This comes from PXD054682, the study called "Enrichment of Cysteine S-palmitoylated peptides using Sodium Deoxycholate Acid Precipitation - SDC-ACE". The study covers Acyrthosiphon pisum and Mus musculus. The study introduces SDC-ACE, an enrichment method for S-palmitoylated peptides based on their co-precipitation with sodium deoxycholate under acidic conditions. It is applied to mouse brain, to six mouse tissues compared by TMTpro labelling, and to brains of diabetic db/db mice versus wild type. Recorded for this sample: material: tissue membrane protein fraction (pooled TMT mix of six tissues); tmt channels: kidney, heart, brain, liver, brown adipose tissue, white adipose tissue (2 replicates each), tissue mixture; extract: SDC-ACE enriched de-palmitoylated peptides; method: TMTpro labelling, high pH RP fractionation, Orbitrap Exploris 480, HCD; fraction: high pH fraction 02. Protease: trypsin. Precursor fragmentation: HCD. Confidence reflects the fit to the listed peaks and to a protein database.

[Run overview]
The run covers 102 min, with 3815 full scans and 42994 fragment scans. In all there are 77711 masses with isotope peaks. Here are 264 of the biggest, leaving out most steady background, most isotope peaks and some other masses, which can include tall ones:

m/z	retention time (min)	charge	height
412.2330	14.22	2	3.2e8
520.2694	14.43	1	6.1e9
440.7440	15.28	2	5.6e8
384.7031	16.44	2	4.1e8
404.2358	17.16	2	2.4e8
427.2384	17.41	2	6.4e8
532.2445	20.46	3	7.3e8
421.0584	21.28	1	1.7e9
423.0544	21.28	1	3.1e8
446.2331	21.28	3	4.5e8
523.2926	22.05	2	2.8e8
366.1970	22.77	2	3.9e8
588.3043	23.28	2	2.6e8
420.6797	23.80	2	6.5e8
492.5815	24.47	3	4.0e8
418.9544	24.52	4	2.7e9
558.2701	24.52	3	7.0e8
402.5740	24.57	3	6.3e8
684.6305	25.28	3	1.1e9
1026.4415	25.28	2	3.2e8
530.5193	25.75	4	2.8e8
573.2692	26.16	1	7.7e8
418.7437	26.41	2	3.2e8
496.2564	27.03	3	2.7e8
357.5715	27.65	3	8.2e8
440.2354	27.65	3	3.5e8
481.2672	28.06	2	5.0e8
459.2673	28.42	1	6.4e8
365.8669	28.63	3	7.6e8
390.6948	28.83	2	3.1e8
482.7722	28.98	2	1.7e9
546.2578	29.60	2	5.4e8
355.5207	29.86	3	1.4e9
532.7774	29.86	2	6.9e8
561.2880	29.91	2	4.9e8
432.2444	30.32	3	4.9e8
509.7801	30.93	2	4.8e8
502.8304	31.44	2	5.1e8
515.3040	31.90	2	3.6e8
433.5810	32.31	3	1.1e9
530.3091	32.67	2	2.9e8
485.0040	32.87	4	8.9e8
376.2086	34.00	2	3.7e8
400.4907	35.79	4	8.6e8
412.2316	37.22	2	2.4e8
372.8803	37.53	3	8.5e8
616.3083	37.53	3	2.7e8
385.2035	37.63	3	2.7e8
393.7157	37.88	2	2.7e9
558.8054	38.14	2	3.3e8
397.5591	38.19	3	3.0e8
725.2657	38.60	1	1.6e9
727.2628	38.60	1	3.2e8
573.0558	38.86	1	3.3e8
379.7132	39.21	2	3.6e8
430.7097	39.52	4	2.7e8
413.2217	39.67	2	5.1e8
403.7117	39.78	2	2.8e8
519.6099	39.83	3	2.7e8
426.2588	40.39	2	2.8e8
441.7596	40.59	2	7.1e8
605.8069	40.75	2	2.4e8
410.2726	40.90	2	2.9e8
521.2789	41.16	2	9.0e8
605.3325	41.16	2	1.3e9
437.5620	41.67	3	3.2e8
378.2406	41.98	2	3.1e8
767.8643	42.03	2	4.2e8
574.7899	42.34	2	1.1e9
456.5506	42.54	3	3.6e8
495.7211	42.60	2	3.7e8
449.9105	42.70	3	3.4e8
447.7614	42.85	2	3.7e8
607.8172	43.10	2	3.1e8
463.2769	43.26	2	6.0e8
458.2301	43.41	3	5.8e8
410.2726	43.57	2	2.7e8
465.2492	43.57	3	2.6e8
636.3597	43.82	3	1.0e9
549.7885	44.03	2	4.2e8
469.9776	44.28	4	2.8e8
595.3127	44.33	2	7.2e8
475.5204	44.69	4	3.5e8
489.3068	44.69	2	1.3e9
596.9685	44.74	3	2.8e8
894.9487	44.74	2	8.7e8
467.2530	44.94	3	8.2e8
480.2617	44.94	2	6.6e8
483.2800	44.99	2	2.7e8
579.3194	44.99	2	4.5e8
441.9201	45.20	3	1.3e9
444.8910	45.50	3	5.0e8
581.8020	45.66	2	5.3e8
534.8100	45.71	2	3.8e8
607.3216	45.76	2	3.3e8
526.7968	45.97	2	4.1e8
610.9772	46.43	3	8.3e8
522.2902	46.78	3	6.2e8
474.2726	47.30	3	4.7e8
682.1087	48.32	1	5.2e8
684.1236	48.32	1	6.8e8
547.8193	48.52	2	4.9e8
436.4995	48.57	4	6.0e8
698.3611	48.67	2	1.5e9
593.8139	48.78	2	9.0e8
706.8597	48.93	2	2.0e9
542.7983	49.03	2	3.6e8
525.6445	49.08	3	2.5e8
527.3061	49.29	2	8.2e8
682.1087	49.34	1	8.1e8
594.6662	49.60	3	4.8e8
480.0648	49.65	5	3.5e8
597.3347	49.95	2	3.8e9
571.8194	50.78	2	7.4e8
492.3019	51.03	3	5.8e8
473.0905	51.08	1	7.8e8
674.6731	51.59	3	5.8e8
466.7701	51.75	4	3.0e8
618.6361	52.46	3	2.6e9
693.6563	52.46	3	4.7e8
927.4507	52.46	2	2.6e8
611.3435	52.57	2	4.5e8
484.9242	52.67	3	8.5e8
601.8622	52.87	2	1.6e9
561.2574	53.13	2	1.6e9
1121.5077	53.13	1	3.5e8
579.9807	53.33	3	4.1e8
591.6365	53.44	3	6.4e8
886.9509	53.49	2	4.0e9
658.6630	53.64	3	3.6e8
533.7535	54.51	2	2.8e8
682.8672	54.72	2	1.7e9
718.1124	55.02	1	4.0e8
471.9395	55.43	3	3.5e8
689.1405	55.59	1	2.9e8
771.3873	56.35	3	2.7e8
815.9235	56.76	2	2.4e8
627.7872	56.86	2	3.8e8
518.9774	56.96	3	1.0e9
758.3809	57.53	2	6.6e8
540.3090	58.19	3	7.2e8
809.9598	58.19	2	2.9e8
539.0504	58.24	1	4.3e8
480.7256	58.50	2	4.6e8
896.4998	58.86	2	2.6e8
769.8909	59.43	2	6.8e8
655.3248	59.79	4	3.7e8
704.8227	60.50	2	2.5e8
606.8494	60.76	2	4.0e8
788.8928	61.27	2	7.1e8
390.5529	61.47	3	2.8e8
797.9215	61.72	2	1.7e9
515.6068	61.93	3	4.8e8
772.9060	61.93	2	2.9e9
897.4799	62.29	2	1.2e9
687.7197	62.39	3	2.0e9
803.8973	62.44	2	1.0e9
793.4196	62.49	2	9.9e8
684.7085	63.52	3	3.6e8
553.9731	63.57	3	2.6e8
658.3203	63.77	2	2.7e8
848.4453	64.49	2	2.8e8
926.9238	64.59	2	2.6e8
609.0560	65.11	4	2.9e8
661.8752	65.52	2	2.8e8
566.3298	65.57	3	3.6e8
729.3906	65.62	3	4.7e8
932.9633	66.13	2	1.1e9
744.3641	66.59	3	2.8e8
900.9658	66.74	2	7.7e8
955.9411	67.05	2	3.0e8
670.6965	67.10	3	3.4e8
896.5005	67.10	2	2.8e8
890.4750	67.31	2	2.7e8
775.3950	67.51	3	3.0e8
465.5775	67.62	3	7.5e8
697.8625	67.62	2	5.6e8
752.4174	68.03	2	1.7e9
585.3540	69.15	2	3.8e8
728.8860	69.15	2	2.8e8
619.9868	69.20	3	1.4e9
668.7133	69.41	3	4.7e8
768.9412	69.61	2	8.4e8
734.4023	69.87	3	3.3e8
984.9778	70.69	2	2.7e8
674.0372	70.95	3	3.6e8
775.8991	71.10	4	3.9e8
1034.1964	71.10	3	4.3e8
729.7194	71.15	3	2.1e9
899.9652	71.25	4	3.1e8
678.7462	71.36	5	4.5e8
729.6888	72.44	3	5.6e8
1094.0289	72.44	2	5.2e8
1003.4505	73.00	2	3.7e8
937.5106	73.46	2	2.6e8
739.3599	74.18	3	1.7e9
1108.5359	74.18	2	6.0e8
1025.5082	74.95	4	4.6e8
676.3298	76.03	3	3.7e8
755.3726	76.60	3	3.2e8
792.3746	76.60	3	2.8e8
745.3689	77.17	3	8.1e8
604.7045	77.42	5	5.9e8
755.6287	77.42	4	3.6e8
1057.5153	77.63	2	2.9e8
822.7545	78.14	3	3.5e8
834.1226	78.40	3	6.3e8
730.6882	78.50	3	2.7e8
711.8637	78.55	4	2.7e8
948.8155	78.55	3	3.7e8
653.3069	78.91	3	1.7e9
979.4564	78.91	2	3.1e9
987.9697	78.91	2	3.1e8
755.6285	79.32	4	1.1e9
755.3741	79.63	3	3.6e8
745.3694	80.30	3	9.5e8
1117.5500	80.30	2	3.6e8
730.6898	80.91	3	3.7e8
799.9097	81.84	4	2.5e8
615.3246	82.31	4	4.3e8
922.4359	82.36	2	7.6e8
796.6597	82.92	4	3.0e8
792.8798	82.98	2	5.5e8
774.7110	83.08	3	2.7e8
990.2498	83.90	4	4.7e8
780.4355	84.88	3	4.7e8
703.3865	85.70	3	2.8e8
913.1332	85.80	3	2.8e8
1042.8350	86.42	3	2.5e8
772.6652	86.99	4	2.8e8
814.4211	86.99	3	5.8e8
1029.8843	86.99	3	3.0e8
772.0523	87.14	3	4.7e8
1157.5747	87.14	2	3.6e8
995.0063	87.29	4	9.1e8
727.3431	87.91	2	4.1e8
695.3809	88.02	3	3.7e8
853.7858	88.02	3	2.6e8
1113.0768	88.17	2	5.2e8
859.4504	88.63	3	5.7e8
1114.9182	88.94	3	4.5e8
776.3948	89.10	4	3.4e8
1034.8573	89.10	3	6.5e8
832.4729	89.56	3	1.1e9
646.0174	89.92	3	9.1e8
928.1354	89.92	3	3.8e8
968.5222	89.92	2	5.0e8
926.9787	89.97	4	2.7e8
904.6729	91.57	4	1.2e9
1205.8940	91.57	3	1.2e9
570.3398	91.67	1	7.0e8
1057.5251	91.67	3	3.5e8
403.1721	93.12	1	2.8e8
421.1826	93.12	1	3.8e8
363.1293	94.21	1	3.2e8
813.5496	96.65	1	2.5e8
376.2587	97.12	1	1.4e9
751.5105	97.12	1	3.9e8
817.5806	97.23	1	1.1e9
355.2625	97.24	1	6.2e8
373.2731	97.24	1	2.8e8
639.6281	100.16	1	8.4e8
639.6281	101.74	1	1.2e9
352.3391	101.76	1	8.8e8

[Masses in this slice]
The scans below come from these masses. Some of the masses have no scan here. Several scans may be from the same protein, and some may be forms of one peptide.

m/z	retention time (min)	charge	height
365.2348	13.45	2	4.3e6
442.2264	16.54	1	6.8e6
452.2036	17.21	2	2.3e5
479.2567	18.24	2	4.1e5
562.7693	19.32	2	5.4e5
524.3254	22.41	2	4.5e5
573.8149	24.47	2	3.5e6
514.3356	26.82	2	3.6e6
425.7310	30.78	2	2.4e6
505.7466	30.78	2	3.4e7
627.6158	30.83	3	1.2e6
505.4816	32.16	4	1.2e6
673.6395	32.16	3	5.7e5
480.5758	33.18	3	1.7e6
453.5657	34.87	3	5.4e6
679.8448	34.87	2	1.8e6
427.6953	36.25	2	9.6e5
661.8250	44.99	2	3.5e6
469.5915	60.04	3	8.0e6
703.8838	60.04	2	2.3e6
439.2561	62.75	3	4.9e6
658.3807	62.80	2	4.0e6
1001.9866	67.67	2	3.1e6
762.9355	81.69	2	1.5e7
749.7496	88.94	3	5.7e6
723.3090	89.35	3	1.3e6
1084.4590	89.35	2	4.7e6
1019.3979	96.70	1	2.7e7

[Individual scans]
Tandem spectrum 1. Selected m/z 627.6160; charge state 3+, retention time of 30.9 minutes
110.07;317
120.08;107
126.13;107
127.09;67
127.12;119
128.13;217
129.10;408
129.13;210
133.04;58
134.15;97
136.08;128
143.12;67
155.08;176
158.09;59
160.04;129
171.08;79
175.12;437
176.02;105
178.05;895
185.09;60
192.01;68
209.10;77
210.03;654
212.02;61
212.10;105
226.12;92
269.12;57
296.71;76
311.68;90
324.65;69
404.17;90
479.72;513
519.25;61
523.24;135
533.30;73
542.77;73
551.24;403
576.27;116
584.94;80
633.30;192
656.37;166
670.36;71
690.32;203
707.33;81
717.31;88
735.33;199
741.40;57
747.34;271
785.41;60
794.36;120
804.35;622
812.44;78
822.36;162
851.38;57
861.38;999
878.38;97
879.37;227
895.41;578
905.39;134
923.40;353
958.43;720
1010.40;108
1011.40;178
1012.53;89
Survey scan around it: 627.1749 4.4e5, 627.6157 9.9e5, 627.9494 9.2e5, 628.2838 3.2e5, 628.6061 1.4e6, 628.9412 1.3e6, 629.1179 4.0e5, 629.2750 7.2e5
Fragment ions: 175.12 [y(1)], 519.25 [y(5)], 576.27 [y(6)], 633.30 [y(7)], 690.32 [y(8)], 747.34 [y(9)], 804.35 [y(10)], 861.38 [y(11)], 958.43 [y(12)], 479.72 [y(12)(2+)], 404.17 [b(3)], 551.24 [b(4)], 324.65 [b(5)(2+)], 735.33 [b(6)], 822.36 [b(7)], 923.40 [b(8)], 158.09 [y(1)-NH3], 717.31 [b(6)-H2O], 905.39 [b(8)-H2O], 523.24 [a(4)], 707.33 [a(6)], 794.36 [a(7)], 895.41 [a(8)], 127.09 [internal PG-CO], 155.08 [internal PG], 185.09 [internal PS], 212.10 [internal PGG], 269.12 [internal PGGG], 120.08 [F immonium], 133.04 [C(cam) immonium]
Proposed sequence: RSC(cam)FPSSTPGGGGGGGSAER
Certainty: high, 99%
From: Ras-related protein Rab-12 (Rab12, A2CG35)

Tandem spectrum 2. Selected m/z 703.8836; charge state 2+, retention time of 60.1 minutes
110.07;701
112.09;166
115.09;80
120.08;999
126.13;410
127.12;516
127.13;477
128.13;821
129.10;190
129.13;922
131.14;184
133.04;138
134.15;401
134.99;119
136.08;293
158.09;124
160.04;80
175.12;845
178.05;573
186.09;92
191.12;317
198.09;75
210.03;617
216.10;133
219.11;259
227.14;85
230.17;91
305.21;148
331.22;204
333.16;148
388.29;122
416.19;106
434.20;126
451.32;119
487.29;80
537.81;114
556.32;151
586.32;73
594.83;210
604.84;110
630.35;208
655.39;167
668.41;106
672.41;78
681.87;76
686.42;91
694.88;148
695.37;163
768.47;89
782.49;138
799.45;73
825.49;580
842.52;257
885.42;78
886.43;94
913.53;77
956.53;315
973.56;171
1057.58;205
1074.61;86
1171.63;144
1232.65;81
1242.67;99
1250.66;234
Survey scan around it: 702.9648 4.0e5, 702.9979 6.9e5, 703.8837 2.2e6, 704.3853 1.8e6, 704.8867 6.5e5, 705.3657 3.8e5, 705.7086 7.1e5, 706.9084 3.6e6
Fragment ions: 175.12 [y(1)], 331.22 [y(2)], 672.41 [y(5)], 842.52 [y(7)], 973.56 [y(8)], 487.29 [y(8)(2+)], 1074.61 [y(9)], 537.81 [y(9)(2+)], 594.83 [y(10)(2+)], 630.35 [y(11)(2+)], 219.11 [b(2)], 333.16 [b(3)], 434.20 [b(4)], 1232.65 [b(11)], 158.09 [y(1)-NH3], 556.32 [y(4)-NH3], 655.39 [y(5)-NH3], 768.47 [y(6)-NH3], 825.49 [y(7)-NH3], 956.53 [y(8)-NH3], 1057.58 [y(9)-NH3], 1171.63 [y(10)-NH3], 586.32 [y(10)-NH3(2+)], 1242.67 [y(11)-NH3], 416.19 [b(4)-H2O], 191.12 [a(2)], 694.88 [precursor-H2O(2+)], 695.37 [precursor-NH3(2+)], 186.09 [internal AN], 198.09 [internal NT-H2O], 216.10 [internal NT], 112.09 [R-NH3 immonium], 120.08 [F immonium]
Proposed sequence: FANTMGLVIERR
Certainty: high, 99%
From: 3-hydroxyanthranilate 3,4-dioxygenase (Haao, Q78JT3)

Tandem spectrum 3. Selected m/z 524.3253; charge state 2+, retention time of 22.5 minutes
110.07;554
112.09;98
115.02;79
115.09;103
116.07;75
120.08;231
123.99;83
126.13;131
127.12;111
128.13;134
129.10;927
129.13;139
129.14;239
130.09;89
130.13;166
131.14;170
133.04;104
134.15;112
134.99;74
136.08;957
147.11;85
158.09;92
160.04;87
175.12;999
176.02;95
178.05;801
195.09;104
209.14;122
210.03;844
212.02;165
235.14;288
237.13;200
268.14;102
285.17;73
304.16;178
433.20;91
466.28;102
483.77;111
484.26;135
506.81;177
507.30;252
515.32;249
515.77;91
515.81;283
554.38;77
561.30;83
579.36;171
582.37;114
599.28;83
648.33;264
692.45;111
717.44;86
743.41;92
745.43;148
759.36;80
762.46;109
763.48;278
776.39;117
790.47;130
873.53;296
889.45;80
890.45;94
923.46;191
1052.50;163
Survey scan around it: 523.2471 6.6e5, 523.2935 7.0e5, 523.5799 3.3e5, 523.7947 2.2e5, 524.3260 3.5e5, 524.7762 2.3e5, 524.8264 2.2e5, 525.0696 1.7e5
Fragment ions: 175.12 [y(1)], 466.28 [y(3)], 579.36 [y(4)], 692.45 [y(5)], 763.48 [y(6)], 285.17 [b(2)], 582.37 [b(5)], 745.43 [b(6)], 873.53 [b(7)], 158.09 [y(1)-NH3], 268.14 [b(2)-NH3], 554.38 [a(5)], 717.44 [a(6)], 515.32 [precursor-H2O(2+)], 515.81 [precursor-NH3(2+)], 112.09 [R-NH3 immonium], 136.08 [Y immonium]
Proposed sequence: QRAILYKR
Certainty: high, 99%
From: Large ribosomal subunit protein eL8 (Rpl7a, P12970)

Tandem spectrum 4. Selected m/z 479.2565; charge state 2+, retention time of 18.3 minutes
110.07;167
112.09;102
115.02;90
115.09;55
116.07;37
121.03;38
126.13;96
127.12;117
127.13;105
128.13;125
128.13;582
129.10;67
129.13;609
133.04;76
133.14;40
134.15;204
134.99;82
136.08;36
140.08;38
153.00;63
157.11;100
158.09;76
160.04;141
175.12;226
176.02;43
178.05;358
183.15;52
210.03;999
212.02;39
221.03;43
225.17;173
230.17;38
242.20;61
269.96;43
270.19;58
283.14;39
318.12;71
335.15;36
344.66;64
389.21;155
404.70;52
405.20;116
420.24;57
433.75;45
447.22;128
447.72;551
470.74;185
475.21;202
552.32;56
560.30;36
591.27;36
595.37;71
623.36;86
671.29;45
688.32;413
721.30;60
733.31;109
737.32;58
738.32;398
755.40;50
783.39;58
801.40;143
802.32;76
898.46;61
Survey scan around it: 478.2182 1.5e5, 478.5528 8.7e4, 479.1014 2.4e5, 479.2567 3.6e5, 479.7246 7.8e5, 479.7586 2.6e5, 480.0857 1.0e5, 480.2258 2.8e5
Fragment ions: 175.12 [y(1)], 335.15 [y(2)], 591.27 [y(5)], 688.32 [y(6)], 344.66 [y(6)(2+)], 801.40 [y(7)], 270.19 [b(2)], 552.32 [b(5)], 623.36 [b(6)], 783.39 [b(7)], 157.11 [y(1)-H2O], 158.09 [y(1)-NH3], 318.12 [y(2)-NH3], 671.29 [y(6)-NH3], 242.20 [a(2)], 595.37 [a(6)], 755.40 [a(7)], 470.74 [precursor-NH3(2+)], 112.09 [R-NH3 immonium], 133.04 [C(cam) immonium]
Proposed sequence: RLPGQAC(cam)R
Certainty: high, 99%
From: Jouberin (Ahi1, Q8K3E5)

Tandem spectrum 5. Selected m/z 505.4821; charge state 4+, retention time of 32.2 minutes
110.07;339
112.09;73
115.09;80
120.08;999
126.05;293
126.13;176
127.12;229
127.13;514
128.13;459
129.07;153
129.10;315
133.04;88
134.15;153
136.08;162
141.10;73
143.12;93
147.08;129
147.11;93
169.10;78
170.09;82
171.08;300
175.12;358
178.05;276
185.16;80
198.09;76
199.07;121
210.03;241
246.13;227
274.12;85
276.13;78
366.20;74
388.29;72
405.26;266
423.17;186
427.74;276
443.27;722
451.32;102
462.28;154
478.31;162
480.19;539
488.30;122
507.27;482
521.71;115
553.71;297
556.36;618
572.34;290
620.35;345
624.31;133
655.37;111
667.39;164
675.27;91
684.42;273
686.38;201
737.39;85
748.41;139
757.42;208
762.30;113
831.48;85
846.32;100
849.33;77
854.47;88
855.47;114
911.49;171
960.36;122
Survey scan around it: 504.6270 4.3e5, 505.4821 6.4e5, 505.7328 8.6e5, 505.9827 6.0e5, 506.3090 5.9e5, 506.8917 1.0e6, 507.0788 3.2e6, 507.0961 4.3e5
Fragment ions: 175.12 [y(1)], 507.27 [y(4)], 620.35 [y(5)], 748.41 [y(6)], 443.27 [y(4)-CH4SO], 556.36 [y(5)-CH4SO], 684.42 [y(6)-CH4SO], 366.20 [y(6)-NH3(2+)], 831.48 [y(7)-CH4SO], 198.09 [b(2)-H2O], 199.07 [b(2)-NH3], 846.32 [b(8)-NH3], 423.17 [b(8)-H2O(2+)], 960.36 [b(9)-NH3], 480.19 [b(9)-H2O(2+)], 553.71 [b(10)-H2O(2+)], 112.09 [R-NH3 immonium], 120.08 [F immonium]
Proposed sequence: QSSSSRDDNM(ox)FQIGKM(ox)R
Certainty: fairly high, 90%
From: Activated RNA polymerase II transcriptional coactivator p15 (Sub1, P11031)

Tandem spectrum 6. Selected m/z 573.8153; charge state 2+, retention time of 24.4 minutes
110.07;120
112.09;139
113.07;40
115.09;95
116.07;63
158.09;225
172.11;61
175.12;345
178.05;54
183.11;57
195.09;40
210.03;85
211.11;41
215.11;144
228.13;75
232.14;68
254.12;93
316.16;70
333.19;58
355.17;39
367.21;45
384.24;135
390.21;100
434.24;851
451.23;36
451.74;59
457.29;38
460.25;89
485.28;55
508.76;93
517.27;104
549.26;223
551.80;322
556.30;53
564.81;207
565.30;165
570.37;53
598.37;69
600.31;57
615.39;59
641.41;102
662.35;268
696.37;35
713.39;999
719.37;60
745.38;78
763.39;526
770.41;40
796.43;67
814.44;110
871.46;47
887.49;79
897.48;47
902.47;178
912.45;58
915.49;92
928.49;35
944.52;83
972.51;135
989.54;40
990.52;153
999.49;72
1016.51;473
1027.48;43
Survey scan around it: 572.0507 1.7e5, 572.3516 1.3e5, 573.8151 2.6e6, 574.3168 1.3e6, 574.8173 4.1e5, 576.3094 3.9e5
Fragment ions: 175.12 [y(1)], 232.14 [y(2)], 333.19 [y(3)], 434.24 [y(4)], 549.26 [y(5)], 662.35 [y(6)], 763.39 [y(7)], 460.25 [y(8)(2+)], 517.27 [y(9)(2+)], 228.13 [b(2)], 384.24 [b(3)], 485.28 [b(4)], 598.37 [b(5)], 713.39 [b(6)], 814.44 [b(7)], 915.49 [b(8)], 972.51 [b(9)], 158.09 [y(1)-NH3], 215.11 [y(2)-NH3], 316.16 [y(3)-NH3], 745.38 [y(7)-H2O], 902.47 [y(8)-NH3], 451.74 [y(8)-NH3(2+)], 1016.51 [y(9)-NH3], 508.76 [y(9)-NH3(2+)], 211.11 [b(2)-NH3], 367.21 [b(3)-NH3], 696.37 [b(6)-NH3], 796.43 [b(7)-H2O], 897.48 [b(8)-H2O], 457.29 [a(4)], 570.37 [a(5)], 887.49 [a(8)], 944.52 [a(9)], 564.81 [precursor-H2O(2+)], 565.30 [precursor-NH3(2+)], 112.09 [R-NH3 immonium]
Proposed sequence: INRTLDTTGR
Certainty: high, 99%
From: Carnitine O-palmitoyltransferase 1, liver isoform (Cpt1a, P97742)

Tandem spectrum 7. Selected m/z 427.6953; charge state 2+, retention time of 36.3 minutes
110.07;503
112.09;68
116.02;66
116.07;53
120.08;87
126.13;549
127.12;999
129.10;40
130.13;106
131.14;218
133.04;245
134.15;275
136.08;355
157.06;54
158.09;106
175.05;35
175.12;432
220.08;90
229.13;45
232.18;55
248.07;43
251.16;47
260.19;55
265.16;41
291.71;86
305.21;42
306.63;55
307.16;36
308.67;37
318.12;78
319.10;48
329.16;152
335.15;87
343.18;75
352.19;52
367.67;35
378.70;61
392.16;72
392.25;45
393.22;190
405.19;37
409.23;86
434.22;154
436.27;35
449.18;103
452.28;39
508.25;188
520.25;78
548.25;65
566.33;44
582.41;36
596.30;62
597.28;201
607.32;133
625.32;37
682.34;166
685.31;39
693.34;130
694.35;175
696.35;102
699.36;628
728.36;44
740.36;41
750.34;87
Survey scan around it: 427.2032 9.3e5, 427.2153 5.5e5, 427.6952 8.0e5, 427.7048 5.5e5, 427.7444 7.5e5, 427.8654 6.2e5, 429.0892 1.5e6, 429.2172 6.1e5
Fragment ions: 175.12 [y(1)], 393.22 [y(3)], 508.25 [y(4)], 607.32 [y(5)], 694.35 [y(6)], 248.07 [b(2)], 158.09 [y(1)-NH3], 229.13 [y(2)-NH3], 133.04 [a(1)], 220.08 [a(2)], 112.09 [R-NH3 immonium], 120.08 [F immonium]
Proposed sequence: C(cam)SVDFAR
Certainty: high, 98%
From: Leukotriene A-4 hydrolase (Lta4h, P24527)

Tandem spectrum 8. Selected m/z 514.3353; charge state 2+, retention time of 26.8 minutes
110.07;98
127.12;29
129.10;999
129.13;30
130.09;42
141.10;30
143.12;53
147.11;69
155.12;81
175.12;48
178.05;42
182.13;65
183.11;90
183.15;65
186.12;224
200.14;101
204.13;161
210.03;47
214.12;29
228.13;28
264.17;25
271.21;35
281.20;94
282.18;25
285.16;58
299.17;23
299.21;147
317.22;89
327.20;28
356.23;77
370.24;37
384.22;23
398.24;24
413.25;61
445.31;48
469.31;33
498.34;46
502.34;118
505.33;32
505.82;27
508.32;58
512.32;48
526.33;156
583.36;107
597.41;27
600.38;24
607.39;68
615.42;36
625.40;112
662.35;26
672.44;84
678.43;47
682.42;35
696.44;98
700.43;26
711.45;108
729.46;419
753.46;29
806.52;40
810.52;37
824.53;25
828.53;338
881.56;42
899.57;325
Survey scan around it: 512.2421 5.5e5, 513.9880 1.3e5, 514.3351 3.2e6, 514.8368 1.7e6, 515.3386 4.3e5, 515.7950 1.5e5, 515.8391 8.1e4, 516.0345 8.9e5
Fragment ions: 147.11 [y(1)], 204.13 [y(2)], 317.22 [y(3)], 445.31 [y(4)], 502.34 [y(5)], 615.42 [y(6)], 672.44 [y(7)], 729.46 [y(8)], 828.53 [y(9)], 899.57 [y(10)], 200.14 [b(2)], 299.21 [b(3)], 356.23 [b(4)], 413.25 [b(5)], 526.33 [b(6)], 583.36 [b(7)], 711.45 [b(8)], 824.53 [b(9)], 881.56 [b(10)], 129.10 [y(1)-H2O], 130.09 [y(1)-NH3], 186.12 [y(2)-H2O], 182.13 [b(2)-H2O], 183.11 [b(2)-NH3], 281.20 [b(3)-H2O], 282.18 [b(3)-NH3], 508.32 [b(6)-H2O], 806.52 [b(9)-H2O], 271.21 [a(3)], 498.34 [a(6)], 505.33 [precursor-H2O(2+)], 505.82 [precursor-NH3(2+)], 214.12 [internal VGG], 228.13 [internal AVG], 285.16 [internal AVGG], 327.20 [internal VGGL]
Proposed sequence: KAVGGLGKLGK
Certainty: high, 99%
From: Dermcidin (DCD, P81605, Homo sapiens), a common contaminant

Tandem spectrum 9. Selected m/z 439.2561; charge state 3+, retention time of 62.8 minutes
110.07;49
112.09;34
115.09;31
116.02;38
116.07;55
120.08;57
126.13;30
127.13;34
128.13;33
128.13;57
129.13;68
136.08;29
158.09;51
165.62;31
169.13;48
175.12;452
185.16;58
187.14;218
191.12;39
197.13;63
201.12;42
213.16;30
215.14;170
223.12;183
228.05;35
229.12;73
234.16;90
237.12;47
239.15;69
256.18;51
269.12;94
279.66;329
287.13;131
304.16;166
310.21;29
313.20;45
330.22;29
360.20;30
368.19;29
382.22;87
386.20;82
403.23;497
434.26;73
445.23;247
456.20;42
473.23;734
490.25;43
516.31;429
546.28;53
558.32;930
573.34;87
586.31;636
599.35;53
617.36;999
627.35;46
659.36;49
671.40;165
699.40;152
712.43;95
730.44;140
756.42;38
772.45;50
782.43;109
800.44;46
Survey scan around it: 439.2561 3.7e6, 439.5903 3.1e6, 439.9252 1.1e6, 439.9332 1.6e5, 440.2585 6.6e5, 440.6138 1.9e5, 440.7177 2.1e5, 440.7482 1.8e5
Fragment ions: 175.12 [y(1)], 304.16 [y(2)], 403.23 [y(3)], 516.31 [y(4)], 617.36 [y(5)], 730.44 [y(6)], 256.18 [b(2)], 313.20 [b(3)], 473.23 [b(4)], 237.12 [b(4)(2+)], 586.31 [b(5)], 699.40 [b(6)], 800.44 [b(7)], 158.09 [y(1)-NH3], 287.13 [y(2)-NH3], 386.20 [y(3)-NH3], 599.35 [y(5)-H2O], 712.43 [y(6)-H2O], 239.15 [b(2)-NH3], 120.08 [b(2)-NH3(2+)], 456.20 [b(4)-NH3], 782.43 [b(7)-H2O], 445.23 [a(4)], 558.32 [a(5)], 671.40 [a(6)], 772.45 [a(7)], 185.16 [internal LV-CO], 187.14 [internal LT-CO], 197.13 [internal LT-H2O], 201.12 [internal VE-CO], 213.16 [internal LV], 215.14 [internal LT], 229.12 [internal VE], 112.09 [R-NH3 immonium]
Proposed sequence: VRGC(cam)ILTLVER
Certainty: high, 99%
From: Eukaryotic translation initiation factor 3 subunit C (Eif3c, Q8R1B4)

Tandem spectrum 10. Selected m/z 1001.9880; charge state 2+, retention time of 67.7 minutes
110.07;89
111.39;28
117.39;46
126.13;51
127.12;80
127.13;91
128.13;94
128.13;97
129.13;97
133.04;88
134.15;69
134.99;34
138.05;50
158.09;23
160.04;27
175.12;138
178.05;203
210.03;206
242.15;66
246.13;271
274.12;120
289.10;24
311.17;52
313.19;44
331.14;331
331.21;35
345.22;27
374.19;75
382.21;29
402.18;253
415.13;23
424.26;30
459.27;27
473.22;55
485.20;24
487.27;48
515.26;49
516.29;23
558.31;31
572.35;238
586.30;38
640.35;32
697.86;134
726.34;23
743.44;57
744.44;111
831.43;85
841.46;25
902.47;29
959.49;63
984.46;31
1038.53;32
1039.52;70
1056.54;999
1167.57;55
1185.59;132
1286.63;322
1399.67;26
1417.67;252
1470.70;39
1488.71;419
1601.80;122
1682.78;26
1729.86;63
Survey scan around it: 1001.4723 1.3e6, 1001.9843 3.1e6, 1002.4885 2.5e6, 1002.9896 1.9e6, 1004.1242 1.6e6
Fragment ions: 175.12 [y(1)], 331.21 [y(3)], 459.27 [y(4)], 572.35 [y(5)], 831.43 [y(8)], 902.47 [y(9)], 959.49 [y(10)], 1056.54 [y(11)], 1185.59 [y(12)], 1286.63 [y(13)], 1417.67 [y(14)], 1488.71 [y(15)], 1601.80 [y(16)], 1729.86 [y(18)], 274.12 [b(2)], 331.14 [b(3)], 402.18 [b(4)], 515.26 [b(5)], 586.30 [b(6)], 158.09 [y(1)-NH3], 1038.53 [y(11)-H2O], 1039.52 [y(11)-NH3], 1167.57 [y(12)-H2O], 1399.67 [y(14)-H2O], 1470.70 [y(15)-H2O], 133.04 [a(1)], 246.13 [a(2)], 374.19 [a(4)], 487.27 [a(5)], 558.31 [a(6)], 242.15 [internal LQ], 313.19 [internal GAIA], 485.20 [internal PGAGSD]
Proposed sequence: C(cam)IGAIAMTEPGAGSDLQGVR
Certainty: high, 99%
From: Long-chain specific acyl-CoA dehydrogenase, mitochondrial (Acadl, P51174)

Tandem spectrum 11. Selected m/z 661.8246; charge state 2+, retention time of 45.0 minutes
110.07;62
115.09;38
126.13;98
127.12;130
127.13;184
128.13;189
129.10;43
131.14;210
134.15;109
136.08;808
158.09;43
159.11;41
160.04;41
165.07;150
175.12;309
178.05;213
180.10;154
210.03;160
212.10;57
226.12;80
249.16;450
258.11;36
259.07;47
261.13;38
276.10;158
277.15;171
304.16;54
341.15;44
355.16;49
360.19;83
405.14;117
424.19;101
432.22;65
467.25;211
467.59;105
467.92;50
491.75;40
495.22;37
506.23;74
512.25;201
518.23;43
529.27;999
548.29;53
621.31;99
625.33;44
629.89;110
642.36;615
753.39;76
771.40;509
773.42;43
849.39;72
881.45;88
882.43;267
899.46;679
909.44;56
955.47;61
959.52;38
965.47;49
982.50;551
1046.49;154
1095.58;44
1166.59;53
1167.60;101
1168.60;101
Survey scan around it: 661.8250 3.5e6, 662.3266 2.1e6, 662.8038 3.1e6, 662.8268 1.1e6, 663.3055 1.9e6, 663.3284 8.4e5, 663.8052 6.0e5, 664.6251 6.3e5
Fragment ions: 175.12 [y(1)], 304.16 [y(2)], 432.22 [y(3)], 529.27 [y(4)], 642.36 [y(5)], 771.40 [y(6)], 899.46 [y(7)], 1046.49 [y(8)], 277.15 [b(2)], 424.19 [b(3)], 158.09 [y(1)-NH3], 512.25 [y(4)-NH3], 625.33 [y(5)-NH3], 753.39 [y(6)-H2O], 881.45 [y(7)-H2O], 882.43 [y(7)-NH3], 982.50 [y(8)-CH4SO], 1095.58 [y(9)-CH4SO], 360.19 [b(3)-CH4SO], 249.16 [a(2)], 226.12 [internal PQ], 258.11 [internal QE], 261.13 [internal LM(ox)], 276.10 [internal M(ox)Q], 355.16 [internal PQE], 405.14 [internal M(ox)QE], 518.23 [internal LM(ox)QE], 136.08 [Y immonium]
Proposed sequence: YLM(ox)QELPQER
Certainty: high, 99%
From: Long-chain specific acyl-CoA dehydrogenase, mitochondrial (Acadl, P51174)

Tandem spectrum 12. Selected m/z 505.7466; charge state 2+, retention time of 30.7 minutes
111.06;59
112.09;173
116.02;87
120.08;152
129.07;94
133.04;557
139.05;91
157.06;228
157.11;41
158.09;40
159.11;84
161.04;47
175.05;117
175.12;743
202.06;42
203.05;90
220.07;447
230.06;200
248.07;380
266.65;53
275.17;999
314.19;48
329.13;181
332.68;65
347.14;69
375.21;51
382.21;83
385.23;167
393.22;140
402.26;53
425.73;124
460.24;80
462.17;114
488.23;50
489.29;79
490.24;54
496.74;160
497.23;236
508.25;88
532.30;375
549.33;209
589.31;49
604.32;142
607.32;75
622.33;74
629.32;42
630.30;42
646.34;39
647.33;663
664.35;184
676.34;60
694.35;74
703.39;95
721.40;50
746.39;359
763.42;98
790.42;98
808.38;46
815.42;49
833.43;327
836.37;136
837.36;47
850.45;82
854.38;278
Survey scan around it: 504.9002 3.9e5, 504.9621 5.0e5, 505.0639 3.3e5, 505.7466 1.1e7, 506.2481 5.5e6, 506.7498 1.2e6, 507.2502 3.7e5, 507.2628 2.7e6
Relative to scan 7, this peptide measures about 156.10 Da heavier. Recurring here: scan 7's b(2) and y(1). Moved by the same mass: that scan's y(3) to 549.33 (y(4) here), y(4) to 664.35 (y(5) here), y(5) to 763.42 (y(6) here), y(6) to 850.45 (y(7) here).
Fragment ions: 175.12 [y(1)], 402.26 [y(3)], 549.33 [y(4)], 275.17 [y(4)(2+)], 664.35 [y(5)], 332.68 [y(5)(2+)], 763.42 [y(6)], 382.21 [y(6)(2+)], 850.45 [y(7)], 425.73 [y(7)(2+)], 248.07 [b(2)], 347.14 [b(3)], 462.17 [b(4)], 836.37 [b(7)], 157.11 [y(1)-H2O], 158.09 [y(1)-NH3], 314.19 [y(2)-NH3], 385.23 [y(3)-NH3], 532.30 [y(4)-NH3], 266.65 [y(4)-NH3(2+)], 646.34 [y(5)-H2O], 647.33 [y(5)-NH3], 746.39 [y(6)-NH3], 833.43 [y(7)-NH3], 230.06 [b(2)-H2O], 329.13 [b(3)-H2O], 133.04 [a(1)], 220.07 [a(2)], 808.38 [a(7)], 496.74 [precursor-H2O(2+)], 497.23 [precursor-NH3(2+)], 375.21 [internal FAR], 490.24 [internal DFAR], 112.09 [R-NH3 immonium], 120.08 [F immonium]
Proposed sequence: C(cam)SVDFARR
Certainty: high, 99%
From: Leukotriene A-4 hydrolase (Lta4h, P24527)

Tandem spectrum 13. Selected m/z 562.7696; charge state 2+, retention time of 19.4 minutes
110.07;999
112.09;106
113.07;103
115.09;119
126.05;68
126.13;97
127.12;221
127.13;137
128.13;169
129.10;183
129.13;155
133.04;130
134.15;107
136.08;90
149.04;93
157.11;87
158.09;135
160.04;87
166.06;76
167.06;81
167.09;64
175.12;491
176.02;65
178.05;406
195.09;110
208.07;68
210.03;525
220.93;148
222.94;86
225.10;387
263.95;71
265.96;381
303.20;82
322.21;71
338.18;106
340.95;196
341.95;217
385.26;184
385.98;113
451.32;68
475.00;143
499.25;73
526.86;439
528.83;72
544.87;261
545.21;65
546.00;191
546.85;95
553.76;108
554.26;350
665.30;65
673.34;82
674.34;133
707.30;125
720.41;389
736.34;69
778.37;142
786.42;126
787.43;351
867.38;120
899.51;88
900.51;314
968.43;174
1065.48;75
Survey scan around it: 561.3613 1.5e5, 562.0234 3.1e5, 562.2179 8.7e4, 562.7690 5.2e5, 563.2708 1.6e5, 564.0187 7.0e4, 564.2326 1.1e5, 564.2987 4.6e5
Fragment ions: 175.12 [y(1)], 665.30 [y(6)], 736.34 [y(7)], 867.38 [y(8)], 968.43 [y(9)], 707.30 [b(6)], 157.11 [y(1)-H2O], 158.09 [y(1)-NH3], 553.76 [precursor-H2O(2+)], 554.26 [precursor-NH3(2+)], 112.09 [R-NH3 immonium], 133.04 [C(cam) immonium]
Proposed sequence: RTMASC(cam)VGSR
Certainty: fairly high, 90%
From: Phosphatidylserine synthase (mKIAA0024, Q6A0E5)

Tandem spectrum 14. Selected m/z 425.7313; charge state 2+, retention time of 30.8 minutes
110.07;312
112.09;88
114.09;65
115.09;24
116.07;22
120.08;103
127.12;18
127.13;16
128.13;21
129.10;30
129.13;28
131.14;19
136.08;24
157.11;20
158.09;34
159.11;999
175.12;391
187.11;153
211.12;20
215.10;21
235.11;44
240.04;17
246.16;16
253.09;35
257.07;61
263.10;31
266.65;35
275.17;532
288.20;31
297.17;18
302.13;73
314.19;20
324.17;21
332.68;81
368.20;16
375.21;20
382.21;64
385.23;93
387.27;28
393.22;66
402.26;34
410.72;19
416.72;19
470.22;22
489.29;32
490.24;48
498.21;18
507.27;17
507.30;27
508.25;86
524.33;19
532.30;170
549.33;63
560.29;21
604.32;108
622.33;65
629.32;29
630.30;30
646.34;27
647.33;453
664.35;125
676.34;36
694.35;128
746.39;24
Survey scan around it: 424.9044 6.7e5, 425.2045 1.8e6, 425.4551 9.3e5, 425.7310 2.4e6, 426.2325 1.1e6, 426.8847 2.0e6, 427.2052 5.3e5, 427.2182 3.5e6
Relative to scan 12, the neutral mass is about 160.03 Da lighter. The two peak together, so the shorter may have broken off the longer in the ion source. Recurring here: scan 12's y(1), y(3), y(4), y(4)(2+), y(5), y(5)(2+) and y(6)(2+). Shifted by that mass: scan 12's b(3) to 187.11 (b(2) here), b(4) to 302.13 (b(3) here), b(7) to 676.34 (b(6) here).
Fragment ions: 175.12 [y(1)], 402.26 [y(3)], 549.33 [y(4)], 275.17 [y(4)(2+)], 664.35 [y(5)], 332.68 [y(5)(2+)], 382.21 [y(6)(2+)], 187.11 [b(2)], 302.13 [b(3)], 676.34 [b(6)], 157.11 [y(1)-H2O], 158.09 [y(1)-NH3], 314.19 [y(2)-NH3], 385.23 [y(3)-NH3], 532.30 [y(4)-NH3], 266.65 [y(4)-NH3(2+)], 646.34 [y(5)-H2O], 647.33 [y(5)-NH3], 324.17 [y(5)-NH3(2+)], 746.39 [y(6)-NH3], 159.11 [a(2)], 416.72 [precursor-H2O(2+)], 215.10 [internal VD], 235.11 [internal DF-CO], 263.10 [internal DF], 375.21 [internal FAR], 490.24 [internal DFAR], 112.09 [R-NH3 immonium], 120.08 [F immonium]
Proposed sequence: SVDFARR
Certainty: high, 99%
From: Leukotriene A-4 hydrolase (Lta4h, P24527)

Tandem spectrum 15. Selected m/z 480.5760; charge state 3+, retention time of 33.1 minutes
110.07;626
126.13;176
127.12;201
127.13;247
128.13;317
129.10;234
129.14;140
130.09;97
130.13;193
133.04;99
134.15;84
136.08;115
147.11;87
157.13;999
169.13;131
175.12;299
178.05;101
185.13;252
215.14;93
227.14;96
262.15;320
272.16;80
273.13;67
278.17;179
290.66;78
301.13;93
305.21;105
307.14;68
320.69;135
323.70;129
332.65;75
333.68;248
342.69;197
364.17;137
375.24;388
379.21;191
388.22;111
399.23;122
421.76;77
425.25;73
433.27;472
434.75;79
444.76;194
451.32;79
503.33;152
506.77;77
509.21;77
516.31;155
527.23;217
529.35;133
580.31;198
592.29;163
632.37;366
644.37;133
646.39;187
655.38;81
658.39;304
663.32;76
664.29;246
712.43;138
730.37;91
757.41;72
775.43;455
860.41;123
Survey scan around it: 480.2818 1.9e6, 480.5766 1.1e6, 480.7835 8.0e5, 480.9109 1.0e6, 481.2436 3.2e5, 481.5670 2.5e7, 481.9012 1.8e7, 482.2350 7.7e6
Fragment ions: none
Proposed sequence: unknown

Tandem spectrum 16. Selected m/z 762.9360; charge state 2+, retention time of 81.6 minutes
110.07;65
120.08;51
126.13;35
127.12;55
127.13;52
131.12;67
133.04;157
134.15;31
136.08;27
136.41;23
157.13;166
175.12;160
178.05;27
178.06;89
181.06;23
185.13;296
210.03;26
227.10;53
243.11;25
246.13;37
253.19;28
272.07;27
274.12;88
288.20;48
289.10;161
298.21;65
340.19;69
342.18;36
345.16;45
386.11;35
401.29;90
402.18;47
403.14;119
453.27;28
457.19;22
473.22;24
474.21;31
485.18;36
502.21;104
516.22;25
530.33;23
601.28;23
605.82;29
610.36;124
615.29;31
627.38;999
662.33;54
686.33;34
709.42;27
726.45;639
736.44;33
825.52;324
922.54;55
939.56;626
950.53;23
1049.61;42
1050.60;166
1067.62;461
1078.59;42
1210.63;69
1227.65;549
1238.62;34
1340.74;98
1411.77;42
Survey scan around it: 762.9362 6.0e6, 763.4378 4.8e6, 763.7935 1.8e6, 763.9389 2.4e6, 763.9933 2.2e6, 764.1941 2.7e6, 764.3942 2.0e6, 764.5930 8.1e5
Fragment ions: 175.12 [y(1)], 288.20 [y(2)], 401.29 [y(3)], 530.33 [y(4)], 627.38 [y(5)], 726.45 [y(6)], 825.52 [y(7)], 939.56 [y(8)], 1067.62 [y(9)], 1227.65 [y(10)], 1340.74 [y(11)], 1411.77 [y(12)], 185.13 [b(2)], 298.21 [b(3)], 610.36 [y(5)-NH3], 709.42 [y(6)-NH3], 922.54 [y(8)-NH3], 1049.61 [y(9)-H2O], 1050.60 [y(9)-NH3], 1210.63 [y(10)-NH3], 605.82 [y(10)-NH3(2+)], 157.13 [a(2)], 227.10 [internal PE], 243.11 [internal QN], 246.13 [internal IC(cam)-CO], 274.12 [internal IC(cam)], 289.10 [internal C(cam)Q], 340.19 [internal PEI], 342.18 [internal QNV], 345.16 [internal AIC(cam)], 402.18 [internal IC(cam)Q], 403.14 [internal C(cam)QN], 453.27 [internal PEIL], 473.22 [internal AIC(cam)Q], 502.21 [internal C(cam)QNV], 516.22 [internal IC(cam)QN], 133.04 [C(cam) immonium]
Proposed sequence: IAIC(cam)QNVVPEILR
Certainty: high, 99%
From: PRELI domain-containing protein 2 (Prelid2, Q0VBB0)

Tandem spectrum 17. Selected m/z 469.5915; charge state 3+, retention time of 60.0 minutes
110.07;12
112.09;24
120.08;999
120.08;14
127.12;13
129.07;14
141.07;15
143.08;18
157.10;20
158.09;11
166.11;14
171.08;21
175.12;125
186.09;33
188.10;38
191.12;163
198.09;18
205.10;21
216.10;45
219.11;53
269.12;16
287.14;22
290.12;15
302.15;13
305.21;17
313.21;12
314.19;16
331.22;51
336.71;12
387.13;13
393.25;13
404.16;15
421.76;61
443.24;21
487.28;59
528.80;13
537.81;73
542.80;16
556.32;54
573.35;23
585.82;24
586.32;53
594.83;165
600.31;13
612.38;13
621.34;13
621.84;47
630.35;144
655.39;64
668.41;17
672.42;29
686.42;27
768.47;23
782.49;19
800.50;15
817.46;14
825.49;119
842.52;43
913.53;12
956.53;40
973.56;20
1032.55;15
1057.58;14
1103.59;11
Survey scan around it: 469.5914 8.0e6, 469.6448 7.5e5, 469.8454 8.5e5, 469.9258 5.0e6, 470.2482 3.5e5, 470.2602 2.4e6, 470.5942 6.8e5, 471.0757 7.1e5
The same neutral mass as scan 2, at another charge and at about the same time. Recurring here: scan 2's y(2), y(5), y(7), y(8), y(8)(2+), y(9)(2+), y(10)(2+) and y(11)(2+).
Fragment ions: 175.12 [y(1)], 331.22 [y(2)], 166.11 [y(2)(2+)], 573.35 [y(4)], 672.42 [y(5)], 336.71 [y(5)(2+)], 393.25 [y(6)(2+)], 842.52 [y(7)], 421.76 [y(7)(2+)], 973.56 [y(8)], 487.28 [y(8)(2+)], 537.81 [y(9)(2+)], 594.83 [y(10)(2+)], 630.35 [y(11)(2+)], 219.11 [b(2)], 158.09 [y(1)-NH3], 313.21 [y(2)-H2O], 314.19 [y(2)-NH3], 443.24 [y(3)-NH3], 556.32 [y(4)-NH3], 655.39 [y(5)-NH3], 768.47 [y(6)-NH3], 825.49 [y(7)-NH3], 956.53 [y(8)-NH3], 1057.58 [y(9)-NH3], 528.80 [y(9)-H2O(2+)], 585.82 [y(10)-H2O(2+)], 586.32 [y(10)-NH3(2+)], 621.34 [y(11)-H2O(2+)], 621.84 [y(11)-NH3(2+)], 191.12 [a(2)], 186.09 [internal AN], 188.10 [internal NT-CO], 198.09 [internal NT-H2O], 216.10 [internal NT], 269.12 [internal ANT-H2O], 287.14 [internal ANT], 290.12 [internal TMG], 302.15 [internal MGL], 404.16 [internal NTMG], 112.09 [R-NH3 immonium], 120.08 [F immonium]
Proposed sequence: FANTMGLVIERR
Certainty: high, 99%
From: 3-hydroxyanthranilate 3,4-dioxygenase (Haao, Q78JT3)

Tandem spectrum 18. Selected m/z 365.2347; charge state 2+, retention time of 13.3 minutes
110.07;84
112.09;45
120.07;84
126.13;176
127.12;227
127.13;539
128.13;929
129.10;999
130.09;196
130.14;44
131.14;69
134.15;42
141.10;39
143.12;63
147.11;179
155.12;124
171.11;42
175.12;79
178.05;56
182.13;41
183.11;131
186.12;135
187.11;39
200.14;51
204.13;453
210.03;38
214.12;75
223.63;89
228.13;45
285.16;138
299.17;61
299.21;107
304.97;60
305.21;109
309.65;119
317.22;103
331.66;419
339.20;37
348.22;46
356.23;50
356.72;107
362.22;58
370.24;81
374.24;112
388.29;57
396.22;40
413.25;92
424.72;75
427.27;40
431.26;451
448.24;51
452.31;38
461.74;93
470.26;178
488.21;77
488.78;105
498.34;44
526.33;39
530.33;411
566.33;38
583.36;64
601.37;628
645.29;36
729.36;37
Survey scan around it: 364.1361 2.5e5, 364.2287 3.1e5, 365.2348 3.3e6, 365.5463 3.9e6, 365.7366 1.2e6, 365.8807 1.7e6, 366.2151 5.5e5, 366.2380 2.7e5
Compared with scan 8, this peptide measures about 298.20 Da lighter. Recurring here: that scan's b(3), b(4), b(5), b(6), b(7), y(1), y(2) and y(3). Moved by the same mass: that scan's y(7) to 374.24 (y(4) here), y(8) to 431.26 (y(5) here), y(9) to 530.33 (y(6) here), y(10) to 601.37 (y(7) here).
Fragment ions: 147.11 [y(1)], 204.13 [y(2)], 317.22 [y(3)], 374.24 [y(4)], 431.26 [y(5)], 530.33 [y(6)], 601.37 [y(7)], 200.14 [b(2)], 299.21 [b(3)], 356.23 [b(4)], 413.25 [b(5)], 526.33 [b(6)], 583.36 [b(7)], 129.10 [y(1)-H2O], 130.09 [y(1)-NH3], 186.12 [y(2)-H2O], 187.11 [y(2)-NH3], 182.13 [b(2)-H2O], 183.11 [b(2)-NH3], 339.20 [b(4)-NH3], 396.22 [b(5)-NH3], 566.33 [b(7)-NH3], 498.34 [a(6)], 356.72 [precursor-NH3(2+)], 214.12 [internal VGG], 228.13 [internal AVG], 285.16 [internal AVGG]
Proposed sequence: KAVGGLGK
Certainty: high, 99%
From: Dermcidin (DCD, P81605, Homo sapiens), a common contaminant

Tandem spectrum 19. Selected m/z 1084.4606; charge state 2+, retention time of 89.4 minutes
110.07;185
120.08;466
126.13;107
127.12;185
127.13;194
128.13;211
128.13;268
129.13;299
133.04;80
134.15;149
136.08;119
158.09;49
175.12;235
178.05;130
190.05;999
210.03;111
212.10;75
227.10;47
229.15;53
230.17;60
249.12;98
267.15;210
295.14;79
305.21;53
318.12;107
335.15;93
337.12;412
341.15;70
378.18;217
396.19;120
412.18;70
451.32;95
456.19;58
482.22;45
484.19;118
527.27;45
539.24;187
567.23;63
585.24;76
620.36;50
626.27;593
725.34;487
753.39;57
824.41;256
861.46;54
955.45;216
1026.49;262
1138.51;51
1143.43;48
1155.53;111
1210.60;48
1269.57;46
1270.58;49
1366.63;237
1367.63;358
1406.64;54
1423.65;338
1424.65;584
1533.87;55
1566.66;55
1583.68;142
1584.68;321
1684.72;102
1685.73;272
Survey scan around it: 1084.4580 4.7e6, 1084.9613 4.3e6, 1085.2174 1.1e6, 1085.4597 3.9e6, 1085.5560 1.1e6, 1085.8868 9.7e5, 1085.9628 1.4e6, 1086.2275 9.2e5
Fragment ions: 175.12 [y(1)], 335.15 [y(2)], 482.22 [y(3)], 539.24 [y(4)], 626.27 [y(5)], 725.34 [y(6)], 824.41 [y(7)], 955.45 [y(8)], 1026.49 [y(9)], 1155.53 [y(10)], 1269.57 [y(11)], 1366.63 [y(12)], 1423.65 [y(13)], 1583.68 [y(14)], 1684.72 [y(15)], 190.05 [b(1)], 337.12 [b(2)], 484.19 [b(3)], 585.24 [b(4)], 158.09 [y(1)-NH3], 318.12 [y(2)-NH3], 1138.51 [y(10)-NH3], 1566.66 [y(14)-NH3], 567.23 [b(4)-H2O], 456.19 [a(3)], 212.10 [internal PN], 249.12 [internal FT], 267.15 [internal FF-CO], 295.14 [internal FF], 341.15 [internal PNE], 378.18 [internal FFT-H2O], 396.19 [internal FFT], 412.18 [internal PNEA], 120.08 [F immonium], 133.04 [C(cam) immonium], 1270.58 [y(11) isotope], 1367.63 [y(12) isotope], 1424.65 [y(13) isotope]
Proposed sequence: (ac)-M(ox)FFTC(cam)GPNEAMVVSGFC(cam)R
Certainty: high, 99%
From: Flotillin-1 (Flot1, O08917)

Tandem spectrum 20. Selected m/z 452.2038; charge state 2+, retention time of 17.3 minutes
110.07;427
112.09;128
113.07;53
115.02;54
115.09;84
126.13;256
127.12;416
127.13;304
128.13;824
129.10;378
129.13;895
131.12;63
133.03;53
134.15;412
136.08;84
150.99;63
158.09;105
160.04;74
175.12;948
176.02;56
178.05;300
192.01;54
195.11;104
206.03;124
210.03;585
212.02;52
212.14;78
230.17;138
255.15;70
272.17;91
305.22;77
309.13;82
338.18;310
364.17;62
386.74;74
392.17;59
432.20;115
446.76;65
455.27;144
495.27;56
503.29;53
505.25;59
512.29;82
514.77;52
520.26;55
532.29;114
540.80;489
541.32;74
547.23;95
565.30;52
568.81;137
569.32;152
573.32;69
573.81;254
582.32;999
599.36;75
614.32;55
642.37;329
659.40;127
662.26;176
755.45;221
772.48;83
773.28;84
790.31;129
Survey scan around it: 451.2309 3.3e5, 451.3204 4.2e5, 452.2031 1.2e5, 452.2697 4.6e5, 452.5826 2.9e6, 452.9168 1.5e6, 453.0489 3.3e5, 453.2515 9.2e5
Fragment ions: 175.12 [y(1)], 272.17 [y(2)], 432.20 [y(3)], 547.23 [y(4)], 662.26 [y(5)], 790.31 [y(6)], 158.09 [y(1)-NH3], 255.15 [y(2)-NH3], 773.28 [y(6)-NH3], 112.09 [R-NH3 immonium]
Proposed sequence: IQDDC(cam)PR
Certainty: fairly high, 90%
From: Type-1 angiotensin II receptor A (Agtr1a, P29754)

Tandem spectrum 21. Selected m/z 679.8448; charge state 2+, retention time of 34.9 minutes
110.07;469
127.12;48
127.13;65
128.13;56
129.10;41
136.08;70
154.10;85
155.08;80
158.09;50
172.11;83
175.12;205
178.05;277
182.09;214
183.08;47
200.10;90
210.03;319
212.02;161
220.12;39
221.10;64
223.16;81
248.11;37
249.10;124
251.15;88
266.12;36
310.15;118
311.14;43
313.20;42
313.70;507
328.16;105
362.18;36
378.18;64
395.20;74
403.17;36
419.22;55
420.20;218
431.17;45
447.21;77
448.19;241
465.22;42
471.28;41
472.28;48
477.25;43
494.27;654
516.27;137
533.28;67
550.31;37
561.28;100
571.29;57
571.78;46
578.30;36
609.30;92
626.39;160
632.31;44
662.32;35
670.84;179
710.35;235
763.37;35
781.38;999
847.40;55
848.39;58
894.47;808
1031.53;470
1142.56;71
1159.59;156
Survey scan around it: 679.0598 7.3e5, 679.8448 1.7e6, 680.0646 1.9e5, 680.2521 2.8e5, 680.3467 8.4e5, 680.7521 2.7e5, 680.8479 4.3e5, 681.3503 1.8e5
Fragment ions: 175.12 [y(1)], 395.20 [y(3)], 494.27 [y(4)], 609.30 [y(5)], 710.35 [y(6)], 781.38 [y(7)], 894.47 [y(8)], 1031.53 [y(9)], 516.27 [y(9)(2+)], 1159.59 [y(10)], 200.10 [b(2)], 328.16 [b(3)], 465.22 [b(4)], 578.30 [b(5)], 158.09 [y(1)-NH3], 378.18 [y(3)-NH3], 477.25 [y(4)-NH3], 763.37 [y(7)-H2O], 1142.56 [y(10)-NH3], 571.29 [y(10)-H2O(2+)], 571.78 [y(10)-NH3(2+)], 182.09 [b(2)-H2O], 183.08 [b(2)-NH3], 310.15 [b(3)-H2O], 311.14 [b(3)-NH3], 447.21 [b(4)-H2O], 448.19 [b(4)-NH3], 561.28 [b(5)-NH3], 632.31 [b(6)-NH3], 847.40 [b(8)-H2O], 848.39 [b(8)-NH3], 172.11 [a(2)], 550.31 [a(5)], 670.84 [precursor-H2O(2+)], 223.16 [internal HL-CO], 251.15 [internal HL], 266.12 [internal QH], 110.07 [H immonium], 136.08 [Y immonium]
Proposed sequence: QAQHLATDVGYR
Certainty: high, 99%
From: Nebulin-related-anchoring protein (Nrap, Q80XB4)

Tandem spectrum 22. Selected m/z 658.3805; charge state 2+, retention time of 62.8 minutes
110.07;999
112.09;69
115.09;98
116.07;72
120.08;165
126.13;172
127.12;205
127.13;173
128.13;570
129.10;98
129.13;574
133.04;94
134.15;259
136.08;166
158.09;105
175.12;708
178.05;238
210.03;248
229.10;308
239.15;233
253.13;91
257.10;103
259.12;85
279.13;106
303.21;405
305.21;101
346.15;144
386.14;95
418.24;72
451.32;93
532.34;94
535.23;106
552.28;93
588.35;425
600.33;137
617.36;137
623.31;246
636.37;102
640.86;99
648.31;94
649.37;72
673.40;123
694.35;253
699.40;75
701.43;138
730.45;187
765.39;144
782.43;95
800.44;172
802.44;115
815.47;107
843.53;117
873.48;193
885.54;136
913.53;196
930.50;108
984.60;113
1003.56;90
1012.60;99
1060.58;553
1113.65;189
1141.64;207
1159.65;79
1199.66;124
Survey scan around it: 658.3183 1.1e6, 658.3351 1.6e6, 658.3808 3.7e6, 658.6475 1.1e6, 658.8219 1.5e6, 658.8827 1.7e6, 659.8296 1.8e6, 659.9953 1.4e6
Same neutral mass as scan 9, in a different charge state and at about the same time. Recurring here: that scan's b(6), b(7), y(1), y(5) and y(6).
Fragment ions: 175.12 [y(1)], 617.36 [y(5)], 730.45 [y(6)], 843.53 [y(7)], 1003.56 [y(8)], 1060.58 [y(9)], 699.40 [b(6)], 800.44 [b(7)], 913.53 [b(8)], 1012.60 [b(9)], 1141.64 [b(10)], 158.09 [y(1)-NH3], 600.33 [y(5)-NH3], 1199.66 [y(10)-NH3], 239.15 [b(2)-NH3], 782.43 [b(7)-H2O], 885.54 [a(8)], 984.60 [a(9)], 1113.65 [a(10)], 649.37 [precursor-H2O(2+)], 112.09 [R-NH3 immonium], 133.04 [C(cam) immonium]
Proposed sequence: VRGC(cam)ILTLVER
Certainty: high, 99%
From: Eukaryotic translation initiation factor 3 subunit C (Eif3c, Q8R1B4)

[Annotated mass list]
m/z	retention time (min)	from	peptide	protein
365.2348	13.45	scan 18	KAVGGLGK	DCD of Homo sapiens, a contaminant
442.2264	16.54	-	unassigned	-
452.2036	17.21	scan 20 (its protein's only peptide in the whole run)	IQDDC(cam)PR	Agtr1a (rests on one peptide)
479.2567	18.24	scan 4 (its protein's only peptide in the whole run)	RLPGQAC(cam)R	Ahi1 (rests on one peptide)
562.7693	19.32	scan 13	RTMASC(cam)VGSR	Phosphatidylserine synthase (Q6A0E5)
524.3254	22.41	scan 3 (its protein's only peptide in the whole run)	QRAILYKR	Rpl7a (rests on one peptide)
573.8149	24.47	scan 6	INRTLDTTGR	Cpt1a
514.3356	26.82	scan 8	KAVGGLGKLGK	DCD of Homo sapiens, a contaminant
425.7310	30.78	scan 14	SVDFARR	Lta4h
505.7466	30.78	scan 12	C(cam)SVDFARR	Lta4h
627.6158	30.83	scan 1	RSC(cam)FPSSTPGGGGGGGSAER	Rab12
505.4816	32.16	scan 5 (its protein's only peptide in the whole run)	QSSSSRDDNM(ox)FQIGKM(ox)R	Sub1 (rests on one peptide)
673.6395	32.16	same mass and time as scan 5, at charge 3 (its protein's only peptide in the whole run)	QSSSSRDDNM(ox)FQIGKM(ox)R	Sub1 (rests on one peptide)
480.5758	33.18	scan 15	unassigned	-
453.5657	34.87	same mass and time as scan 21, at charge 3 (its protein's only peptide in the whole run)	QAQHLATDVGYR	Nrap (rests on one peptide)
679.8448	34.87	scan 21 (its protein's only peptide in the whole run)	QAQHLATDVGYR	Nrap (rests on one peptide)
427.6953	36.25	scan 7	C(cam)SVDFAR	Lta4h
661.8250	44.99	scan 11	YLM(ox)QELPQER	Acadl
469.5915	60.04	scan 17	FANTMGLVIERR	Haao
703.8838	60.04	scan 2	FANTMGLVIERR	Haao
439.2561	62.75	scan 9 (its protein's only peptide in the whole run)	VRGC(cam)ILTLVER	Eif3c (rests on one peptide)
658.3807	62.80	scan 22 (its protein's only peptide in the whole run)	VRGC(cam)ILTLVER	Eif3c (rests on one peptide)
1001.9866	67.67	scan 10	C(cam)IGAIAMTEPGAGSDLQGVR	Acadl
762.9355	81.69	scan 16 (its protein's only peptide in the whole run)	IAIC(cam)QNVVPEILR	Prelid2 (rests on one peptide)
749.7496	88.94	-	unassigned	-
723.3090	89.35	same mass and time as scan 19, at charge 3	(ac)-M(ox)FFTC(cam)GPNEAMVVSGFC(cam)R	Flot1
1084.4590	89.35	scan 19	(ac)-M(ox)FFTC(cam)GPNEAMVVSGFC(cam)R	Flot1
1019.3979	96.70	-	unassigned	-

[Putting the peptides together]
- Scans 7, 12 and 14: 3 peptides of Leukotriene A-4 hydrolase (Lta4h, P24527). These scans cover residues 26-33 of its 611 residues.
- Scans 8 and 18: 2 peptides of Dermcidin (DCD, P81605, Homo sapiens), a common contaminant. These scans cover residues 75-85 of its 110 residues.
- Scans 10 and 11: 2 peptides of Long-chain specific acyl-CoA dehydrogenase, mitochondrial (Acadl, P51174). These scans cover residues 166-185 and 283-292 of its 430 residues.